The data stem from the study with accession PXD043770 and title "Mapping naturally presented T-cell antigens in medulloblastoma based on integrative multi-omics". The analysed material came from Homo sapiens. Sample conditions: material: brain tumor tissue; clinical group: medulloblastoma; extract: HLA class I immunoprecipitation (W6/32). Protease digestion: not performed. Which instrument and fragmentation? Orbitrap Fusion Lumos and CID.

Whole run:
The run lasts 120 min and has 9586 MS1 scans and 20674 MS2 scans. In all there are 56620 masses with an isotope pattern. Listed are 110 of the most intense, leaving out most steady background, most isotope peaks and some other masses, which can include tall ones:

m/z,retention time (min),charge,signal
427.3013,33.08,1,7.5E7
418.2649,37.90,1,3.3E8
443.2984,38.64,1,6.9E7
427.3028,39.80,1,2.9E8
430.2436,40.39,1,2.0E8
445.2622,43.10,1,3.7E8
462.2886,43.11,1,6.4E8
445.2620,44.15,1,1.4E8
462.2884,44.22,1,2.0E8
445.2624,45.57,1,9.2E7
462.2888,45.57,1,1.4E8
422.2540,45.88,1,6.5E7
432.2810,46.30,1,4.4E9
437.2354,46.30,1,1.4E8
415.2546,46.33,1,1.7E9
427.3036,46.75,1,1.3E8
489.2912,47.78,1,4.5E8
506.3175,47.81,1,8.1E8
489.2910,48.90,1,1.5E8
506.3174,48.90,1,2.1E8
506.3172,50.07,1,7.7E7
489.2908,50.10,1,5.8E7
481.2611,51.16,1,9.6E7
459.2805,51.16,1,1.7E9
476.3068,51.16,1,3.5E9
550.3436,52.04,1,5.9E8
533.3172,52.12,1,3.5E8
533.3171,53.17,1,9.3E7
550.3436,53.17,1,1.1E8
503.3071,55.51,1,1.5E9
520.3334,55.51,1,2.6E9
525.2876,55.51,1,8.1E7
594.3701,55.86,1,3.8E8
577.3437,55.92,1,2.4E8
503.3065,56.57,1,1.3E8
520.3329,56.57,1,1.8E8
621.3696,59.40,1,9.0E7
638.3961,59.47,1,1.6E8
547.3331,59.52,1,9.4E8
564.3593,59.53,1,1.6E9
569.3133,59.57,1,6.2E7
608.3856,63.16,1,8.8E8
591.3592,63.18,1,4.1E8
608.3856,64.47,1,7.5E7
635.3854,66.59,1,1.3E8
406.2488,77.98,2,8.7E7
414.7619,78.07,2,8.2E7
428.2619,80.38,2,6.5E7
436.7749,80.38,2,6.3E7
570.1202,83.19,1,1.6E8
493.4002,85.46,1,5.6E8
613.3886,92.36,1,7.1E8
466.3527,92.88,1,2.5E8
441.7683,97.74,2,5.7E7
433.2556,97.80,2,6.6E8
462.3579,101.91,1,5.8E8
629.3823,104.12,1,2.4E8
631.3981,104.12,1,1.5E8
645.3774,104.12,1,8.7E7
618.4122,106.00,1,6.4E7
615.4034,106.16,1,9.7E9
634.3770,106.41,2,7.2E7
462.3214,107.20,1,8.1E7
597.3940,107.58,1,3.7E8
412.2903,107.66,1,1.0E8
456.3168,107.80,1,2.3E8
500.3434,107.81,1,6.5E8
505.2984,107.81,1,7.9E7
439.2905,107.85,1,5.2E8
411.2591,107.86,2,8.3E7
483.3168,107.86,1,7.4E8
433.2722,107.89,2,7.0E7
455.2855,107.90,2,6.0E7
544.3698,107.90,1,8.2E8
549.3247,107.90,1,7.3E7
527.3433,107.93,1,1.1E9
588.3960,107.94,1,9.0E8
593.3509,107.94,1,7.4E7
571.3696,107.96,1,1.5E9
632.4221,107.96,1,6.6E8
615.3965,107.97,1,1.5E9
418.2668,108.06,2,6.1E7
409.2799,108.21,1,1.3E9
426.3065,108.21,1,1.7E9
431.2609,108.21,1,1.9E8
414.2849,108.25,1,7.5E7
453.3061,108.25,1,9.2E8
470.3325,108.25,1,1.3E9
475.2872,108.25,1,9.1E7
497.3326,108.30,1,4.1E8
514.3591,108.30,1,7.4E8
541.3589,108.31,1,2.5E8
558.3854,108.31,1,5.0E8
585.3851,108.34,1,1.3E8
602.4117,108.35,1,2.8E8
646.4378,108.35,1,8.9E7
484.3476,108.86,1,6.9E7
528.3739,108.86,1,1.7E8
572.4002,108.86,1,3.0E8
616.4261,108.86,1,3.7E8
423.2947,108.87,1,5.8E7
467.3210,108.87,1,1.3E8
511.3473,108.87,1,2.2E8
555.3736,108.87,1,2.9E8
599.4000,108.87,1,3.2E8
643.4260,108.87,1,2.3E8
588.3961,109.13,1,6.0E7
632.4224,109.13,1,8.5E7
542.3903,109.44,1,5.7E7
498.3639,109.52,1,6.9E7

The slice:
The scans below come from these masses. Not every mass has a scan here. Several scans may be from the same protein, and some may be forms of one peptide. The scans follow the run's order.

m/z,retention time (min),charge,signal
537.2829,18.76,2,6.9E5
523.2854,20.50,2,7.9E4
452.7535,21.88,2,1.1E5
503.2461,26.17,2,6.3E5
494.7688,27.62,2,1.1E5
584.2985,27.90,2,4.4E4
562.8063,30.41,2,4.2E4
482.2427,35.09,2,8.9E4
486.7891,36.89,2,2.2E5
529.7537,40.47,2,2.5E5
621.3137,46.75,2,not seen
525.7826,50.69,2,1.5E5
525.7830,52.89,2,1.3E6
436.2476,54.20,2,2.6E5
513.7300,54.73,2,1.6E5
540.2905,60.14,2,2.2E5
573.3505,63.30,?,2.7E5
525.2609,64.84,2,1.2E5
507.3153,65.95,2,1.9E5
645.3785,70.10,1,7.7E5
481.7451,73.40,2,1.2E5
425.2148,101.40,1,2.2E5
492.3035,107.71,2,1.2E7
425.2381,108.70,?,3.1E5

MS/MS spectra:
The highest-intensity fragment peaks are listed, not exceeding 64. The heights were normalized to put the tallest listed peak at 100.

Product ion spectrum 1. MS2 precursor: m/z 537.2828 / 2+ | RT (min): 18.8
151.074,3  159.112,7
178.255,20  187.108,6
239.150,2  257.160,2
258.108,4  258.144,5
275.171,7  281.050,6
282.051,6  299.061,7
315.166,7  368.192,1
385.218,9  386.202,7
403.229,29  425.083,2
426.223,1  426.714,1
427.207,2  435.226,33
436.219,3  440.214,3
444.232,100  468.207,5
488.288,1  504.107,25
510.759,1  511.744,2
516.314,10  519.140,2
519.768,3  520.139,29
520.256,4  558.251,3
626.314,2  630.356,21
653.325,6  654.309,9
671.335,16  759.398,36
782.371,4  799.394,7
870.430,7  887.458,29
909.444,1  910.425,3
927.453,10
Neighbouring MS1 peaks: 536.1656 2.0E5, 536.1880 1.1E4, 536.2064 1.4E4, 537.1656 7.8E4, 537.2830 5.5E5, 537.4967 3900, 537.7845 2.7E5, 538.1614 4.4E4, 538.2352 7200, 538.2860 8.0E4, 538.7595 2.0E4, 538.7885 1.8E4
Peak identities:
  275.171 y2 +QK
  403.229 y3 +Q
  516.314 y4 +I
  630.356 y5 +N
  759.398 y6 +E
  887.458 y7 +Q
  444.232 y7++
  187.108 b2 +SV
  315.166 b3 +Q
  558.251 b5 +EN
  671.335 b6 +I
  799.394 b7 +Q
  927.453 b8 +Q
  257.160 y2-H2O
  258.144 y2-NH3
  385.218 y3-H2O
  386.202 y3-NH3
  870.430 y7-NH3
  435.226 y7-H2O++
  653.325 b6-H2O
  654.309 b6-NH3
  782.371 b7-NH3
  909.444 b8-H2O
  910.425 b8-NH3
  159.112 a2
  258.108 int QE
Candidate peptides:
- SVQENIQQK (99%)
Protein: Kinesin-like protein KIF11 (KIF11, P52732)

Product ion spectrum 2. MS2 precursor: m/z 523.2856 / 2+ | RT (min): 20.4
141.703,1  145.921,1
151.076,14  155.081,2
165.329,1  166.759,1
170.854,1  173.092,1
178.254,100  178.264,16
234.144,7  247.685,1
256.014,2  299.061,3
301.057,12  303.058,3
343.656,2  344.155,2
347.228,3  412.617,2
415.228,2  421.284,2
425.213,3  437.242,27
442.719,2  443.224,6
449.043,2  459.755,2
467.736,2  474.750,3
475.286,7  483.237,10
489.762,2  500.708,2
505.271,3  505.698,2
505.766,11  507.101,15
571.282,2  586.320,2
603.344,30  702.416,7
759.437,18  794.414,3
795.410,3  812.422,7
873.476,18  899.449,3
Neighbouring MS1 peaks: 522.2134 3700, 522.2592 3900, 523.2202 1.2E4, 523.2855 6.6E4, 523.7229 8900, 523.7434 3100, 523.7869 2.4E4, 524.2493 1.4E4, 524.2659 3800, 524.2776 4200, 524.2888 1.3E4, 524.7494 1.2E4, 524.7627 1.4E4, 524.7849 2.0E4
Peak identities:
  234.144 y2 +SK
  347.228 y3 +L
  475.286 y4 +Q
  603.344 y5 +Q
  702.416 y6 +V
  759.437 y7 +G
  873.476 y8 +N
  437.242 y8++
  173.092 b2 +AT
  344.155 b4 +NG
  443.224 b5 +V
  571.282 b6 +Q
  812.422 b8 +QL
  899.449 b9 +S
  586.320 y5-NH3
  155.081 b2-H2O
  425.213 b5-H2O
  794.414 b8-H2O
  415.228 a5
  795.410 b8-H2O isotope
Candidate peptides:
- ATNGVQQLSK (99%)
Protein: Chromodomain-helicase-DNA-binding protein 7 (CHD7, Q9P2D1)

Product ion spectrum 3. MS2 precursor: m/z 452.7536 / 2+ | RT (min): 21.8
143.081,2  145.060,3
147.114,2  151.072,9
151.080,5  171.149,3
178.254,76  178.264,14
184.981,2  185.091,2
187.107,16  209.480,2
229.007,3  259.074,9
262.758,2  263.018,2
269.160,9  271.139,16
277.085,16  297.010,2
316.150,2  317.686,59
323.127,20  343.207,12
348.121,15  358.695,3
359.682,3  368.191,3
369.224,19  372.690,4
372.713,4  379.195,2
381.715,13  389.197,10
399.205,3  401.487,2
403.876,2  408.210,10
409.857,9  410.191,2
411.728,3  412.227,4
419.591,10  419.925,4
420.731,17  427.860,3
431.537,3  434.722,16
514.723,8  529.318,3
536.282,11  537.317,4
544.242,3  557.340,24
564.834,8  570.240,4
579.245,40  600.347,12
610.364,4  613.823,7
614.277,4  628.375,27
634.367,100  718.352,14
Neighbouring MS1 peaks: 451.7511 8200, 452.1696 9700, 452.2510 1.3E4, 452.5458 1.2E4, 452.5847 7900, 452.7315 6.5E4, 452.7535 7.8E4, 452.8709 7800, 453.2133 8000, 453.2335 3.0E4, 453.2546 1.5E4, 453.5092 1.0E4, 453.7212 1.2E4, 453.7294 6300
Peak identities:
  369.224 y3 +PPR
  537.317 y5 +PA
  269.160 y5++
  634.367 y6 +P
  317.686 y6++
  381.715 y7++ +Q
  143.081 b2 +AA
  271.139 b3 +Q
  368.191 b4 +P
  536.282 b6 +PA
Candidate peptides:
- AAQPPAPPR (98%)
Protein: Selenoprotein N (SELENON, Q9NZV5)

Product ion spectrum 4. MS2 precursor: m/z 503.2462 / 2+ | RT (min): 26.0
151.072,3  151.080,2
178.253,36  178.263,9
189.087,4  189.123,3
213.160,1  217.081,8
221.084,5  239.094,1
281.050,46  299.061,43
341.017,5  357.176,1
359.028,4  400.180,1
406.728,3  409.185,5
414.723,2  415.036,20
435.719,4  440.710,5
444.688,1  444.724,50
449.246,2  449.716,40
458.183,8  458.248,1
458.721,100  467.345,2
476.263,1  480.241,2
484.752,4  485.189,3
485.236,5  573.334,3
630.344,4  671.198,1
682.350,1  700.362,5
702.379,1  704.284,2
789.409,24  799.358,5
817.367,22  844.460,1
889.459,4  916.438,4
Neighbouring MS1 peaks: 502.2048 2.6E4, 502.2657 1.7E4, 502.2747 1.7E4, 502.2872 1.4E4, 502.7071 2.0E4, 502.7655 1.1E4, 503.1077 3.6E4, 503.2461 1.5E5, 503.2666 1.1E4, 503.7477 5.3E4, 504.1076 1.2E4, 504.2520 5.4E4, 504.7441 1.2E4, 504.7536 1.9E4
Peak identities:
  189.123 y2 +VA
  573.334 y5 +DRL
  702.379 y6 +E
  789.409 y7 +S
  217.081 b2 +SE
  704.284 b6
  817.367 b7 +L
  409.185 b7++
  916.438 b8 +V
  458.721 b8++
  799.358 b7-H2O
  400.180 b7-H2O++
  449.716 b8-H2O++
  189.087 a2
  213.160 int LV
Candidate peptides:
- SESEDRLVA (98%)
Protein: Cell cycle progression protein 1 (CCPG1, Q9ULG6)

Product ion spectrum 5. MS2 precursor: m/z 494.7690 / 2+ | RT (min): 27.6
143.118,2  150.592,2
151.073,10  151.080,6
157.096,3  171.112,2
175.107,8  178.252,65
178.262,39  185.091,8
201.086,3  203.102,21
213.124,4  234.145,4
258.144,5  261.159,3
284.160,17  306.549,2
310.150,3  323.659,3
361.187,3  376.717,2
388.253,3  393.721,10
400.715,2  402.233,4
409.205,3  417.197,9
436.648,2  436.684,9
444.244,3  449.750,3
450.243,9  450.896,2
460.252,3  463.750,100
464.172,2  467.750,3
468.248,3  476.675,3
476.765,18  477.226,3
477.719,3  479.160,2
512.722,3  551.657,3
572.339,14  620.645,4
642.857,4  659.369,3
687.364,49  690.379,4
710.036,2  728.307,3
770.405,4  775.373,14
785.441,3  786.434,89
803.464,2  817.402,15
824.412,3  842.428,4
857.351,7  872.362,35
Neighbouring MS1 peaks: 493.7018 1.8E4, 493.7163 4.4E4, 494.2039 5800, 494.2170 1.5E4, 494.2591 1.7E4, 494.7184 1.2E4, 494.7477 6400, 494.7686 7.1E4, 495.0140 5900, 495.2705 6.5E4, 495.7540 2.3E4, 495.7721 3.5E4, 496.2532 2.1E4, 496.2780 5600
Peak identities:
  388.253 y3 +LQK
  572.339 y5 +SP
  687.364 y6 +D
  786.434 y7 +V
  393.721 y7++
  444.244 y8++ +T
  203.102 b2 +TT
  417.197 b4 +VD
  842.428 b8
  258.144 y2-NH3
  185.091 b2-H2O
  284.160 b3-H2O
  824.412 b8-H2O
  175.107 a2
Candidate peptides:
- TTVDSPLQK (99%)
Protein: Chromodomain-helicase-DNA-binding protein 7 (CHD7, Q9P2D1)

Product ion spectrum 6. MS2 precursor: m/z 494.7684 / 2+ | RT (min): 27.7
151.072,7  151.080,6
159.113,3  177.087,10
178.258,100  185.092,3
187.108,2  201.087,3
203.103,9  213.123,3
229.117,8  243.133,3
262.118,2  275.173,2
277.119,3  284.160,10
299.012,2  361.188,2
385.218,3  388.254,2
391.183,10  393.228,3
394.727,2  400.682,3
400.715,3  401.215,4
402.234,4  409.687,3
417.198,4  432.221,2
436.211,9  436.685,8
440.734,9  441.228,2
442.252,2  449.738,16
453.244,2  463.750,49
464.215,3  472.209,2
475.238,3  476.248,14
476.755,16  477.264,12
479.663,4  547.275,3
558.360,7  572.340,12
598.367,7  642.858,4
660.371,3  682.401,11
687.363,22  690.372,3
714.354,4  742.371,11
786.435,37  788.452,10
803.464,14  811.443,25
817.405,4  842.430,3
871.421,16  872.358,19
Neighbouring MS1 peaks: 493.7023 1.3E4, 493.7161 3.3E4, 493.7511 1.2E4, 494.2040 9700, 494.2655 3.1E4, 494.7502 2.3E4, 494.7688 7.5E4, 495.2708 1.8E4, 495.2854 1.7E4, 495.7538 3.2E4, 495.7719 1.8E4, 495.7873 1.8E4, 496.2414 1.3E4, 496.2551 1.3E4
The same precursor as scan 5 and at about the same time. Shared peaks include that scan's b2, b4, b8, y3, y5, y6 and y7.
Peak identities:
  275.173 y2 +QK
  388.254 y3 +L
  572.340 y5 +SP
  687.363 y6 +D
  786.435 y7 +V
  203.103 b2 +TT
  417.198 b4 +VD
  842.430 b8
  185.092 b2-H2O
  284.160 b3-H2O
Candidate peptides:
- TTVDSPLQK (99%)
Protein: Chromodomain-helicase-DNA-binding protein 7 (CHD7, Q9P2D1)

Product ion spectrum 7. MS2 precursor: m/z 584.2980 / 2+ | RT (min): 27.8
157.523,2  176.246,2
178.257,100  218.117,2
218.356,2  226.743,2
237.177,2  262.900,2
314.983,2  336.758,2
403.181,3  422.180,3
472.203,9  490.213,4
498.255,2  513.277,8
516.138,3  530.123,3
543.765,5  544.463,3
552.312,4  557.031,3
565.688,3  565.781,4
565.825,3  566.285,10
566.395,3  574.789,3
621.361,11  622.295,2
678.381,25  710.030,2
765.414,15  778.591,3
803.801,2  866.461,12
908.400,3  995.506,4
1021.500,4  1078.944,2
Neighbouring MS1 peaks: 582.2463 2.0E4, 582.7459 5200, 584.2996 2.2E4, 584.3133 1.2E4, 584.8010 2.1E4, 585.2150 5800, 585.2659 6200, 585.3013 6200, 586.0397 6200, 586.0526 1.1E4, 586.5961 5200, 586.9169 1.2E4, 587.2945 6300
Peak identities:
  621.361 y5
  678.381 y6 +G
  765.414 y7 +S
  866.461 y8 +T
  995.506 y9 +E
  498.255 y9++
  403.181 b4
  490.213 b5 +S
  908.400 b9
  472.203 b5-H2O
Candidate peptides:
- ATETSGPTYIK (99%)
Protein: Uncharacterized aarF domain-containing protein kinase 2 (ADCK2, Q7Z695)

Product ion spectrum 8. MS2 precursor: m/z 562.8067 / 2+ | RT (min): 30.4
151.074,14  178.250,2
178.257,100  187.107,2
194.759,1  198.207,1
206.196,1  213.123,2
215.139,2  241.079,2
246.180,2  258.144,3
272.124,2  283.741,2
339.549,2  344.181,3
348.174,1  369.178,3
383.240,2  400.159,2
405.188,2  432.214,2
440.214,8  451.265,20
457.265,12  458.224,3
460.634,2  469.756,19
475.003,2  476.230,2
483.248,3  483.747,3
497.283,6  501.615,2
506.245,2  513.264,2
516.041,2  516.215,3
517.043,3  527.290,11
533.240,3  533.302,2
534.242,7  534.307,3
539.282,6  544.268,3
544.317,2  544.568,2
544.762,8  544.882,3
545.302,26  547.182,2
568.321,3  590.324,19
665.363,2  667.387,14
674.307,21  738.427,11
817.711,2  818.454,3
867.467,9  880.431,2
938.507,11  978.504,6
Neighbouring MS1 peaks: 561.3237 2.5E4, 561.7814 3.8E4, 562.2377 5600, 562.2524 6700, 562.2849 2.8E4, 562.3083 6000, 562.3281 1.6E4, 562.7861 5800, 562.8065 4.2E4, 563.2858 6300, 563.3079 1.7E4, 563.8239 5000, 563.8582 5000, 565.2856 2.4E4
Peak identities:
  246.180 y2 +VK
  383.240 y3 +H
  497.283 y4 +N
  568.321 y5 +A
  667.387 y6 +V
  738.427 y7 +A
  867.467 y8 +E
  938.507 y9 +A
  469.756 y9++
  187.107 b2 +SV
  258.144 b3 +A
  458.224 b5 +EA
  978.504 b10
  369.178 b4-H2O
  539.282 b6-H2O
  272.124 int AEA
Candidate peptides:
- SVAEAVANHVK (99%)
Protein: Interphotoreceptor matrix proteoglycan 2 (IMPG2, Q9BZV3)

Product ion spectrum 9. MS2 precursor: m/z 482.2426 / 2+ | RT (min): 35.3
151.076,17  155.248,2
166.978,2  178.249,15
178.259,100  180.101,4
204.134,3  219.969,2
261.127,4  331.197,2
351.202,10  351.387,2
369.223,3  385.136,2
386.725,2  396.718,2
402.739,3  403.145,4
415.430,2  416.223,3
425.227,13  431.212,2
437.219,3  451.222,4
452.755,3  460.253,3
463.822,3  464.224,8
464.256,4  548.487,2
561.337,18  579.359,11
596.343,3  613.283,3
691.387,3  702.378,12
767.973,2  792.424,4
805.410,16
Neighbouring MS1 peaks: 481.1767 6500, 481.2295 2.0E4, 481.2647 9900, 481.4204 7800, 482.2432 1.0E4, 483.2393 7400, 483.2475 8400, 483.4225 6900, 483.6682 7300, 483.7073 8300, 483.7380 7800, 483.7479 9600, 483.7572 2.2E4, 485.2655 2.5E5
Peak identities:
  204.134 y2 +GK
  351.202 y3 +F
  561.337 y5 +PI
  805.410 y7 +DE
  403.145 b4
  613.283 b6 +PI
  385.136 b4-H2O
Candidate peptides:
- GTDEPIFGK (99%)
Protein: Exosome RNA helicase MTR4 (MTREX, P42285)

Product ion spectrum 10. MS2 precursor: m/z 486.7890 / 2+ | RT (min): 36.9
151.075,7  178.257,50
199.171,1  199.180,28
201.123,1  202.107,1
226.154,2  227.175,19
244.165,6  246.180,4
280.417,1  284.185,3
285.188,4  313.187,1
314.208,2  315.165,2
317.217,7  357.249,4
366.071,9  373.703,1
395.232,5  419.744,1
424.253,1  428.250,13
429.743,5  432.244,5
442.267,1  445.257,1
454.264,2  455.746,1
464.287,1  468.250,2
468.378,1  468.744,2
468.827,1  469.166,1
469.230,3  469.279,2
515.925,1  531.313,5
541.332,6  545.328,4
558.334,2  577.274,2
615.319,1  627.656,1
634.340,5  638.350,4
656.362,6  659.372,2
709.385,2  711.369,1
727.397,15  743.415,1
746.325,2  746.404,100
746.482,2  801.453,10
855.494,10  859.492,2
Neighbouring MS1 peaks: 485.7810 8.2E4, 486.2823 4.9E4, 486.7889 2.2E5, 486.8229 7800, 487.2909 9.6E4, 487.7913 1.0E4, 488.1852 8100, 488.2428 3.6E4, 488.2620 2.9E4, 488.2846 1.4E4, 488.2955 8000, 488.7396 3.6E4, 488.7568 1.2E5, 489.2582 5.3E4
Peak identities:
  246.180 y2 +KV
  317.217 y3 +A
  432.244 y4 +D
  531.313 y5 +V
  659.372 y6 +Q
  746.404 y7 +S
  373.703 y7++
  859.492 y8 +I
  227.175 b2 +II
  314.208 b3 +S
  442.267 b4 +Q
  541.332 b5 +V
  656.362 b6 +D
  727.397 b7 +A
  855.494 b8 +K
  428.250 b8++
  424.253 b4-H2O
  638.350 b6-H2O
  709.385 b7-H2O
  199.180 a2
  201.123 int IS
  315.165 int SQV
Candidate peptides:
- IISQVDAKV (99%)
Protein: Rho guanine nucleotide exchange factor 18 (ARHGEF18, Q6ZSZ5)

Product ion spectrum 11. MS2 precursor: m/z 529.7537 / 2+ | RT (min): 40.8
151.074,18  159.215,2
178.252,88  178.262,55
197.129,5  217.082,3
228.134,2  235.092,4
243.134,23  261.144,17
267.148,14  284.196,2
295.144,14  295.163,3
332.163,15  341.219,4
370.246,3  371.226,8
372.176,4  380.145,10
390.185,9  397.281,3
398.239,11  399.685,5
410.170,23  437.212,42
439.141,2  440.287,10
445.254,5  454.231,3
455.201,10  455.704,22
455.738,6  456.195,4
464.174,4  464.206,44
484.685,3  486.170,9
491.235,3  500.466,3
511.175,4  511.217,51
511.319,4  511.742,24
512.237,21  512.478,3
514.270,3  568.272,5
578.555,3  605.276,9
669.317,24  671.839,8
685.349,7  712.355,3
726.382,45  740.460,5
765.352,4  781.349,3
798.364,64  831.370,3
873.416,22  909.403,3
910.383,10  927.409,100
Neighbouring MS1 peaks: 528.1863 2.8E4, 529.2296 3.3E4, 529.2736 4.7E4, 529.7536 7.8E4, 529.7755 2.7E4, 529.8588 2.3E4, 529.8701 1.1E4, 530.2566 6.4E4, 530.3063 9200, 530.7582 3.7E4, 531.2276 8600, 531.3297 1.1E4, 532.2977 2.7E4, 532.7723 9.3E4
Peak identities:
  261.144 y2 +EL
  390.185 y3 +E
  491.235 y4 +T
  605.276 y5 +N
  831.370 y7 +PE
  228.134 b2 +QV
  454.231 b4 +PE
  568.272 b5 +N
  669.317 b6 +T
  798.364 b7 +E
  927.409 b8 +E
  243.134 y2-H2O
  372.176 y3-H2O
  909.403 b8-H2O
  910.383 b8-NH3
Candidate peptides:
- QVPENTEEL (99%)
Protein: THUMP domain-containing protein 1 (THUMPD1, Q9NXG2)

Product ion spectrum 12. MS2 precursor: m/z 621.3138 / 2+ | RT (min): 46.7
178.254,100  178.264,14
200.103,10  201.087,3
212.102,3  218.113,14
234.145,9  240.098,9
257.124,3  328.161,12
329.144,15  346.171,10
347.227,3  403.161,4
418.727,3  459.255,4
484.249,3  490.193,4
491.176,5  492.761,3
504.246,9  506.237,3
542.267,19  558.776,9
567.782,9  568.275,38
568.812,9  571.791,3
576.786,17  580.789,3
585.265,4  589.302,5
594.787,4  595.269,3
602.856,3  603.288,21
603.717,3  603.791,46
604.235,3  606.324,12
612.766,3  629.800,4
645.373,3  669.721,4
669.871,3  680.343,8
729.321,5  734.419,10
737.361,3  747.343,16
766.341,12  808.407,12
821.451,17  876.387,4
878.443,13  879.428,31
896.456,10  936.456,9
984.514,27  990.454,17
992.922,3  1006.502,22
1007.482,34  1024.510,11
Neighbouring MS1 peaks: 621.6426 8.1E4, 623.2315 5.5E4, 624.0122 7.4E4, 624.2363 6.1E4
Peak identities:
  218.113 y2 +QA
  346.171 y3 +Q
  459.255 y4 +L
  606.324 y5 +F
  734.419 y6 +K
  821.451 y7 +S
  984.514 y8 +Y
  492.761 y8++
  896.456 b7
  1024.510 b8 +Q
  576.786 b9++ +Q
  200.103 y2-H2O
  201.087 y2-NH3
  328.161 y3-H2O
  329.144 y3-NH3
  589.302 y5-NH3
  484.249 y8-NH3++
  240.098 b2-H2O
  403.161 b3-H2O
  490.193 b4-H2O
  491.176 b4-NH3
  766.341 b6-NH3
  878.443 b7-H2O
  879.428 b7-NH3
  1006.502 b8-H2O
  1007.482 b8-NH3
  504.246 b8-NH3++
  567.782 b9-H2O++
  568.275 b9-NH3++
  257.124 int QQ
Candidate peptides:
- QEYSKFLQQA (99%)
Protein: Zinc finger protein 148 (ZNF148, Q9UQR1)

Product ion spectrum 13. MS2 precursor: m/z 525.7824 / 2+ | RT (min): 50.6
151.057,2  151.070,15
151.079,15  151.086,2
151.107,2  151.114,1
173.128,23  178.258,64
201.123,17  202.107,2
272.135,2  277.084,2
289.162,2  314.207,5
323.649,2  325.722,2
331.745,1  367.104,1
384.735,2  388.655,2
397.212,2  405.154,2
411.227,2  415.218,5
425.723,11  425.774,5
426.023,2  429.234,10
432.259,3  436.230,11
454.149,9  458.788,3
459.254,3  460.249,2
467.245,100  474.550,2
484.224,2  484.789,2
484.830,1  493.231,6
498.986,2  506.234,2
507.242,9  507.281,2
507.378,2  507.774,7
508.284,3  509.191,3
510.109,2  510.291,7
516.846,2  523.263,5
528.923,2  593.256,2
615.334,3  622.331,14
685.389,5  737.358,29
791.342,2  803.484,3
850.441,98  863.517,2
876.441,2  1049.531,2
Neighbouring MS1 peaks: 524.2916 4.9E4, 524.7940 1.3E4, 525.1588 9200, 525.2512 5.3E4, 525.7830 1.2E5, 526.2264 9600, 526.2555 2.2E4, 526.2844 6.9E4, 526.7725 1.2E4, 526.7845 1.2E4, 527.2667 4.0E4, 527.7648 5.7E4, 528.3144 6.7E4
Peak identities:
  289.162 y2 +NR
  436.230 y3 +F
  523.263 y4 +S
  622.331 y5 +V
  737.358 y6 +D
  850.441 y7 +L
  425.723 y7++
  201.123 b2 +TV
  314.207 b3 +L
  429.234 b4 +D
  615.334 b6 +VS
  876.441 b8 +FN
  272.135 y2-NH3
  506.234 y4-NH3
  411.227 b4-H2O
  510.291 b5-H2O
  173.128 a2
  415.218 int LDVS
Candidate peptides:
- TVLDVSFNR (99%)
Protein: Platelet glycoprotein Ib alpha chain (GP1BA, P07359)

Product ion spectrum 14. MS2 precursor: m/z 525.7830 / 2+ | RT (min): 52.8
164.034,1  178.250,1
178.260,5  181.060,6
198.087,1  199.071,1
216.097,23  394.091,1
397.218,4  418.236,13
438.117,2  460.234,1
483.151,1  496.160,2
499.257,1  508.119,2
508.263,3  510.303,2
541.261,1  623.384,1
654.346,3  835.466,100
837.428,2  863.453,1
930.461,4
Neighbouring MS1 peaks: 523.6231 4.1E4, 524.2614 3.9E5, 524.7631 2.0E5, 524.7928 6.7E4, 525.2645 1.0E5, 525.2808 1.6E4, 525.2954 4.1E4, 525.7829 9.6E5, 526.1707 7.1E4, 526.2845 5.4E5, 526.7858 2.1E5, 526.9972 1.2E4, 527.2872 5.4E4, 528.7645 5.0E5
Peak identities:
  397.218 y3 +HQL
  510.303 y4 +L
  623.384 y5 +L
  835.466 y7 +PD
  418.236 y7++
  216.097 b2 +SQ
  541.261 b5 +PDL
  654.346 b6 +L
  460.234 b8++ +HQ
  198.087 b2-H2O
  199.071 b2-NH3
Candidate peptides:
- SQPDLLHQL (99%)
Protein: Lysine-specific demethylase 5B (KDM5B, Q9UGL1) (or a close relative)

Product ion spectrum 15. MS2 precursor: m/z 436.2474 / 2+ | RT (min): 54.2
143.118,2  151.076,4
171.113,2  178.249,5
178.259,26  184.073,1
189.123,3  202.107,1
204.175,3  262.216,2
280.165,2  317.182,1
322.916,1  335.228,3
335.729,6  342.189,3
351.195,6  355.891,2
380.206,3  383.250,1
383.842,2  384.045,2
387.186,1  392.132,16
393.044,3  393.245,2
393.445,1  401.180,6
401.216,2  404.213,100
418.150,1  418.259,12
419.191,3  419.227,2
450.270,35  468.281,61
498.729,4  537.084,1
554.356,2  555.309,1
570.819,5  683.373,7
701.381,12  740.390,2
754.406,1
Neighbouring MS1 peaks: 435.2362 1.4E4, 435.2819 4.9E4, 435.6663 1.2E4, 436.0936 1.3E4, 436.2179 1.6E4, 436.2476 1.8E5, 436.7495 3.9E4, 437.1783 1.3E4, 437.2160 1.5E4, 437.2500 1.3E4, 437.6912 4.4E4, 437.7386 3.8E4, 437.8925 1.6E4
Peak identities:
  189.123 y2 +GL
  317.182 y3 +Q
  404.213 y4 +S
  701.381 y7 +PSI
  171.113 b2 +AV
  468.281 b5 +PSI
  555.309 b6 +S
  683.373 b7 +Q
  740.390 b8 +G
  387.186 y4-NH3
  450.270 b5-H2O
  143.118 a2
Candidate peptides:
- AVPSISQGL (99%)
Protein: Lysine-specific demethylase 5B (KDM5B, Q9UGL1)

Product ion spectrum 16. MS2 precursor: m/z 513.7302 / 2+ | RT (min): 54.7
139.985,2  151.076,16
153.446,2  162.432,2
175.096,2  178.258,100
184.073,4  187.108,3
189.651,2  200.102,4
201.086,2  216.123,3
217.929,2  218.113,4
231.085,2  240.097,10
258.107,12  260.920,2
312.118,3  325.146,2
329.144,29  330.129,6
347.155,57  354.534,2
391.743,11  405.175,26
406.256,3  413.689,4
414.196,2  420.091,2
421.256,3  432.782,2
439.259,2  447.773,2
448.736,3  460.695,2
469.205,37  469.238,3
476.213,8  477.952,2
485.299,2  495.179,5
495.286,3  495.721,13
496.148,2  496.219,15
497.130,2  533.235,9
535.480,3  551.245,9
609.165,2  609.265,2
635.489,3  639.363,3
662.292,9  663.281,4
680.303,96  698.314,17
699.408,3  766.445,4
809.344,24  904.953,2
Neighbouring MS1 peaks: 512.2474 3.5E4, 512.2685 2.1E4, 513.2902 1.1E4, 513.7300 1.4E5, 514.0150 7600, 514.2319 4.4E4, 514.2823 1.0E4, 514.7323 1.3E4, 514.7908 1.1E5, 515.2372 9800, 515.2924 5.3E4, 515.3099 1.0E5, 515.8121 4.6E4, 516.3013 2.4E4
Peak identities:
  218.113 y2 +QA
  347.155 y3 +E
  551.245 y5 +GF
  698.314 y6 +F
  258.107 b2 +QE
  329.144 b3 +A
  476.213 b4 +F
  533.235 b5 +G
  680.303 b6 +F
  809.344 b7 +E
  200.102 y2-H2O
  201.086 y2-NH3
  330.129 y3-NH3
  240.097 b2-H2O
  312.118 b3-NH3
  662.292 b6-H2O
  663.281 b6-NH3
  405.175 int FEQ
Candidate peptides:
- QEAFGFEQA (99%)
Protein: Lysine-specific demethylase 5B (KDM5B, Q9UGL1)

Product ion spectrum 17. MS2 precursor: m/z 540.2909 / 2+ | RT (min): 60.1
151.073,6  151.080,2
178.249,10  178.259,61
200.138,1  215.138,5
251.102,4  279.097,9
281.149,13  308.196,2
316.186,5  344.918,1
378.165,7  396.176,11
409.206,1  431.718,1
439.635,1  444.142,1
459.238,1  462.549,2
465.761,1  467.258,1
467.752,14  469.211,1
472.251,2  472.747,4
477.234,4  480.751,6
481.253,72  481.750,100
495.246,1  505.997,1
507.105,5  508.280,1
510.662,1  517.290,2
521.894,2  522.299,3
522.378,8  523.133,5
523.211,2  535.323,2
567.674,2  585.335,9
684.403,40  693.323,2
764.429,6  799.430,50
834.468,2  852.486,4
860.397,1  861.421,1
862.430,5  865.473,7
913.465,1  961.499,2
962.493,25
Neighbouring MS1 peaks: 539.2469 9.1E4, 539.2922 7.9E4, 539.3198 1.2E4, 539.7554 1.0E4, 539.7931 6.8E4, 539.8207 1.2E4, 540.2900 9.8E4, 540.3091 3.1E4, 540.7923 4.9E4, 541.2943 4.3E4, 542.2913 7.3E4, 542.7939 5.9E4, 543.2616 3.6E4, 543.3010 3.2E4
Peak identities:
  281.149 y2 +YV
  396.176 y3 +D
  495.246 y4 +V
  472.251 b4
  585.335 b5 +L
  684.403 b6 +V
  799.430 b7 +D
  962.493 b8 +Y
  481.750 b8++
  378.165 y3-H2O
  477.234 y4-H2O
  472.747 b8-H2O++
  251.102 int DY-CO
  279.097 int DY
Candidate peptides:
- RVTDLVDYV (99%)
Protein: Remodeling and spacing factor 1 (RSF1, Q96T23)

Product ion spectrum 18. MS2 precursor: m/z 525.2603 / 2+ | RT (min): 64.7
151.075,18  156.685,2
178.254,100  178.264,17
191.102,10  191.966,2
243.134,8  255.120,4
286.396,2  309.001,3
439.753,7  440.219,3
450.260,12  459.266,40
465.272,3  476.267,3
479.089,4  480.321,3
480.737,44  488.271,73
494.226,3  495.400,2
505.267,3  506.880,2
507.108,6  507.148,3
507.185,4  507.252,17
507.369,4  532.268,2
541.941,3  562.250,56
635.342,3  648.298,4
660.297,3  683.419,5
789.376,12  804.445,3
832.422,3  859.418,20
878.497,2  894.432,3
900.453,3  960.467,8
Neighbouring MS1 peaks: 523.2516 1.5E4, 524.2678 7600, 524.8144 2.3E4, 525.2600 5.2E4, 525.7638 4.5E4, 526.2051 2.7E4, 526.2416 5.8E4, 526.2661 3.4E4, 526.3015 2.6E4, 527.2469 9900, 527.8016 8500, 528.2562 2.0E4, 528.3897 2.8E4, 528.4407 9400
Peak identities:
  191.102 y2 +TA
  488.271 y5 +PSL
  635.342 y6 +F
  243.134 b2 +IE
  562.250 b5 +GDF
  859.418 b8 +PSL
  960.467 b9 +T
  789.376 y8-H2O
Candidate peptides:
- IEGDFPSLTA (99%)
Protein: Interphotoreceptor matrix proteoglycan 2 (IMPG2, Q9BZV3)

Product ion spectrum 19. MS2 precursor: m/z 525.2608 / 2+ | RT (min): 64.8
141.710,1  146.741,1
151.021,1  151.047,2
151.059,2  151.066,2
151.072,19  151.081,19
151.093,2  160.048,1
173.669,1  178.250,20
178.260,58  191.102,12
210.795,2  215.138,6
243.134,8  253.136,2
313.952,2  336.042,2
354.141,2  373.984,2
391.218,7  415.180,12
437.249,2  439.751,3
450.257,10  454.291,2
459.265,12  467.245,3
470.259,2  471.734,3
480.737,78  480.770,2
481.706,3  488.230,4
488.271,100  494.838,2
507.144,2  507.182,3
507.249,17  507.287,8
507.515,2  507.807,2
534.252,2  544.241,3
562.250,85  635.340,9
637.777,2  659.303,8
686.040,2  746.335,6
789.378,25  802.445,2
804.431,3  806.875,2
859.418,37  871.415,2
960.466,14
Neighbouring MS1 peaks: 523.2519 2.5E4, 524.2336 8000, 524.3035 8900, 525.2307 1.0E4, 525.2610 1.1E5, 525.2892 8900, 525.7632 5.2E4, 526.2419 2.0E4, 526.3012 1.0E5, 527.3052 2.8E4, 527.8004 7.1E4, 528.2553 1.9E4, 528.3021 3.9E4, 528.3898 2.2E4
The same precursor as scan 18 and at about the same time. Recurring here: that scan's b2, b5, b8, b9, y2, y5 and y6.
Peak identities:
  191.102 y2 +TA
  391.218 y4 +SL
  488.271 y5 +P
  635.340 y6 +F
  243.134 b2 +IE
  415.180 b4 +GD
  562.250 b5 +F
  659.303 b6 +P
  746.335 b7 +S
  859.418 b8 +L
  960.466 b9 +T
  470.259 y5-H2O
  789.378 y8-H2O
  544.241 b5-H2O
  215.138 a2
  534.252 a5
Candidate peptides:
- IEGDFPSLTA (99%)
Protein: Interphotoreceptor matrix proteoglycan 2 (IMPG2, Q9BZV3)

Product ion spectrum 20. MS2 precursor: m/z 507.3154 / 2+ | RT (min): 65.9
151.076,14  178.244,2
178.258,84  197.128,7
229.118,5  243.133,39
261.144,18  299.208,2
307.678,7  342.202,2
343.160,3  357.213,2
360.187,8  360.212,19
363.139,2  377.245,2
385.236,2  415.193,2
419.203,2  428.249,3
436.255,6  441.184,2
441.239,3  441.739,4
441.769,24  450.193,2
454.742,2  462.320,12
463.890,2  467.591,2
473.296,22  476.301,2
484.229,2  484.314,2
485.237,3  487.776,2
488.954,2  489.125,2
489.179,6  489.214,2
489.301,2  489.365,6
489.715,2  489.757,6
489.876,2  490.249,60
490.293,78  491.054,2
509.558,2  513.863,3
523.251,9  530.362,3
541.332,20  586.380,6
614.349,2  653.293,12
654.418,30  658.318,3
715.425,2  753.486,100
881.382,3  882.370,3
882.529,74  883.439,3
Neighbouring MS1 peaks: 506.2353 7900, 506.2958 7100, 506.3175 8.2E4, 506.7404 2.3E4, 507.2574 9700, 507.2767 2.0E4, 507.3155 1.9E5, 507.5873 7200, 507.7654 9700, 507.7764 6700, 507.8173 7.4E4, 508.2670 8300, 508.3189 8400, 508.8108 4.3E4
Peak identities:
  261.144 y2 +EL
  360.212 y3 +V
  473.296 y4 +L
  586.380 y5 +L
  715.425 y6 +E
  299.208 b3 +KAV
  428.249 b4 +E
  541.332 b5 +L
  654.418 b6 +L
  753.486 b7 +V
  377.245 b7++
  882.529 b8 +E
  441.769 b8++
  243.133 y2-H2O
  342.202 y3-H2O
  229.118 int VE
Candidate peptides:
- KAVELLVEL (99%)
Protein: V-type proton ATPase subunit D (ATP6V1D, Q9Y5K8)

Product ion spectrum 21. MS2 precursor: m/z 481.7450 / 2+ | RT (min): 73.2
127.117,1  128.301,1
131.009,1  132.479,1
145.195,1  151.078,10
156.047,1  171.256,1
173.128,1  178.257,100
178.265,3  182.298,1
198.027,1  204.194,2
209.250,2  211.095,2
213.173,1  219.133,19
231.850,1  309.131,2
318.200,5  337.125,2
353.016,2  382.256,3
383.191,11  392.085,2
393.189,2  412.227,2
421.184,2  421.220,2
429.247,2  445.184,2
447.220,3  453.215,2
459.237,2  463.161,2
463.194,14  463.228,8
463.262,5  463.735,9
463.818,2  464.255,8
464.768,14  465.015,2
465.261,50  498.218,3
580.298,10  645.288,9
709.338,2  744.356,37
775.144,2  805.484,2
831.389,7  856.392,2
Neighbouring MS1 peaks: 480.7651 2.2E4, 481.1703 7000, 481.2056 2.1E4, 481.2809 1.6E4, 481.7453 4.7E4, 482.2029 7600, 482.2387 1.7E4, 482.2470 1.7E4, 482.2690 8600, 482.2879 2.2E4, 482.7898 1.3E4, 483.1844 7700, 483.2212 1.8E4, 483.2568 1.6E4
Peak identities:
  219.133 y2 +SL
  318.200 y3 +V
  580.298 y5 +DF
  709.338 y6 +E
  383.191 b4
  498.218 b5 +D
  645.288 b6 +F
  744.356 b7 +V
  831.389 b8 +S
Candidate peptides:
- GPVEDFVSL (99%)
Protein: Basement membrane-specific heparan sulfate proteoglycan core protein (HSPG2, P98160)

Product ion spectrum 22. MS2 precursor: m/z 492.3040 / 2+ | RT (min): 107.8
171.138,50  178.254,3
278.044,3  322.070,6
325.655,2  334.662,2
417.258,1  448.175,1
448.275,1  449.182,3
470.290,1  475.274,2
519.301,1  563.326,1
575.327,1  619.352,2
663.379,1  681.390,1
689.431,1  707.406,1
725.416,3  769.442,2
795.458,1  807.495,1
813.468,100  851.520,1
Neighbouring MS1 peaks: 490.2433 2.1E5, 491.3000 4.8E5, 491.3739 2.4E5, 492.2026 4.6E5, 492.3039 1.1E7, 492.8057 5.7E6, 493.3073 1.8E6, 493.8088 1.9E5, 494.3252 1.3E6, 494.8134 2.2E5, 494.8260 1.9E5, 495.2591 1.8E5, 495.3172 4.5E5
Peak identities:
  417.258 y3 +NKR
  470.290 b4
  681.390 b6 +PN
  663.379 b6-H2O
Candidate peptides:
- LIKDPNKR (60%)

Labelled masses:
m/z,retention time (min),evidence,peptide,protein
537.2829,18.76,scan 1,SVQENIQQK,KIF11
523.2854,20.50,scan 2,ATNGVQQLSK,CHD7
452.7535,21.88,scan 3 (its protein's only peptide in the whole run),AAQPPAPPR,SELENON (rests on one peptide)
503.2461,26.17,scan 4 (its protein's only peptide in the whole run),SESEDRLVA,CCPG1 (rests on one peptide)
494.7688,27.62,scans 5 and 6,TTVDSPLQK,CHD7
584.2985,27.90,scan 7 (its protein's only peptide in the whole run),ATETSGPTYIK,ADCK2 (rests on one peptide)
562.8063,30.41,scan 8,SVAEAVANHVK,IMPG2
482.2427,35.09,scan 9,GTDEPIFGK,MTREX
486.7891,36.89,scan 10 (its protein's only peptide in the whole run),IISQVDAKV,ARHGEF18 (rests on one peptide)
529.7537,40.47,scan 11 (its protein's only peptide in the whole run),QVPENTEEL,THUMPD1 (rests on one peptide)
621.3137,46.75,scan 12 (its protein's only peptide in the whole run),QEYSKFLQQA,ZNF148 (rests on one peptide)
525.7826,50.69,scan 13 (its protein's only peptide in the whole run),TVLDVSFNR,GP1BA (rests on one peptide)
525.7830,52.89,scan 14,SQPDLLHQL,KDM5B (or a close relative)
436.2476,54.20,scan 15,AVPSISQGL,KDM5B
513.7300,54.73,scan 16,QEAFGFEQA,KDM5B
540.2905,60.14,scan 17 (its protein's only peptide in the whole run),RVTDLVDYV,RSF1 (rests on one peptide)
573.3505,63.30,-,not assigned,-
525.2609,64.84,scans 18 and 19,IEGDFPSLTA,IMPG2
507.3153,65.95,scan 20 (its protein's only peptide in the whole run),KAVELLVEL,ATP6V1D (rests on one peptide)
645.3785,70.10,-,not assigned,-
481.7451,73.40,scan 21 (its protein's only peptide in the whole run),GPVEDFVSL,HSPG2 (rests on one peptide)
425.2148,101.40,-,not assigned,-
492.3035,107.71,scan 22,LIKDPNKR (uncertain),-
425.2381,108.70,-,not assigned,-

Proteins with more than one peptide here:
- Scans 2, 5 and 6: 2 peptides of Chromodomain-helicase-DNA-binding protein 7 (CHD7, Q9P2D1). These scans cover residues 1448-1457 and 2352-2360 of its 2997 residues.
- Scans 8, 18 and 19: 2 peptides of Interphotoreceptor matrix proteoglycan 2 (IMPG2, Q9BZV3). These scans cover residues 20-29 and 96-106 of its 1241 residues.
- Scans 14, 15 and 16: 3 peptides of Lysine-specific demethylase 5B (KDM5B, Q9UGL1). These scans cover residues 365-373, 544-552 and 1205-1213 of its 1544 residues. 1 of the peptides could also come from a close relative.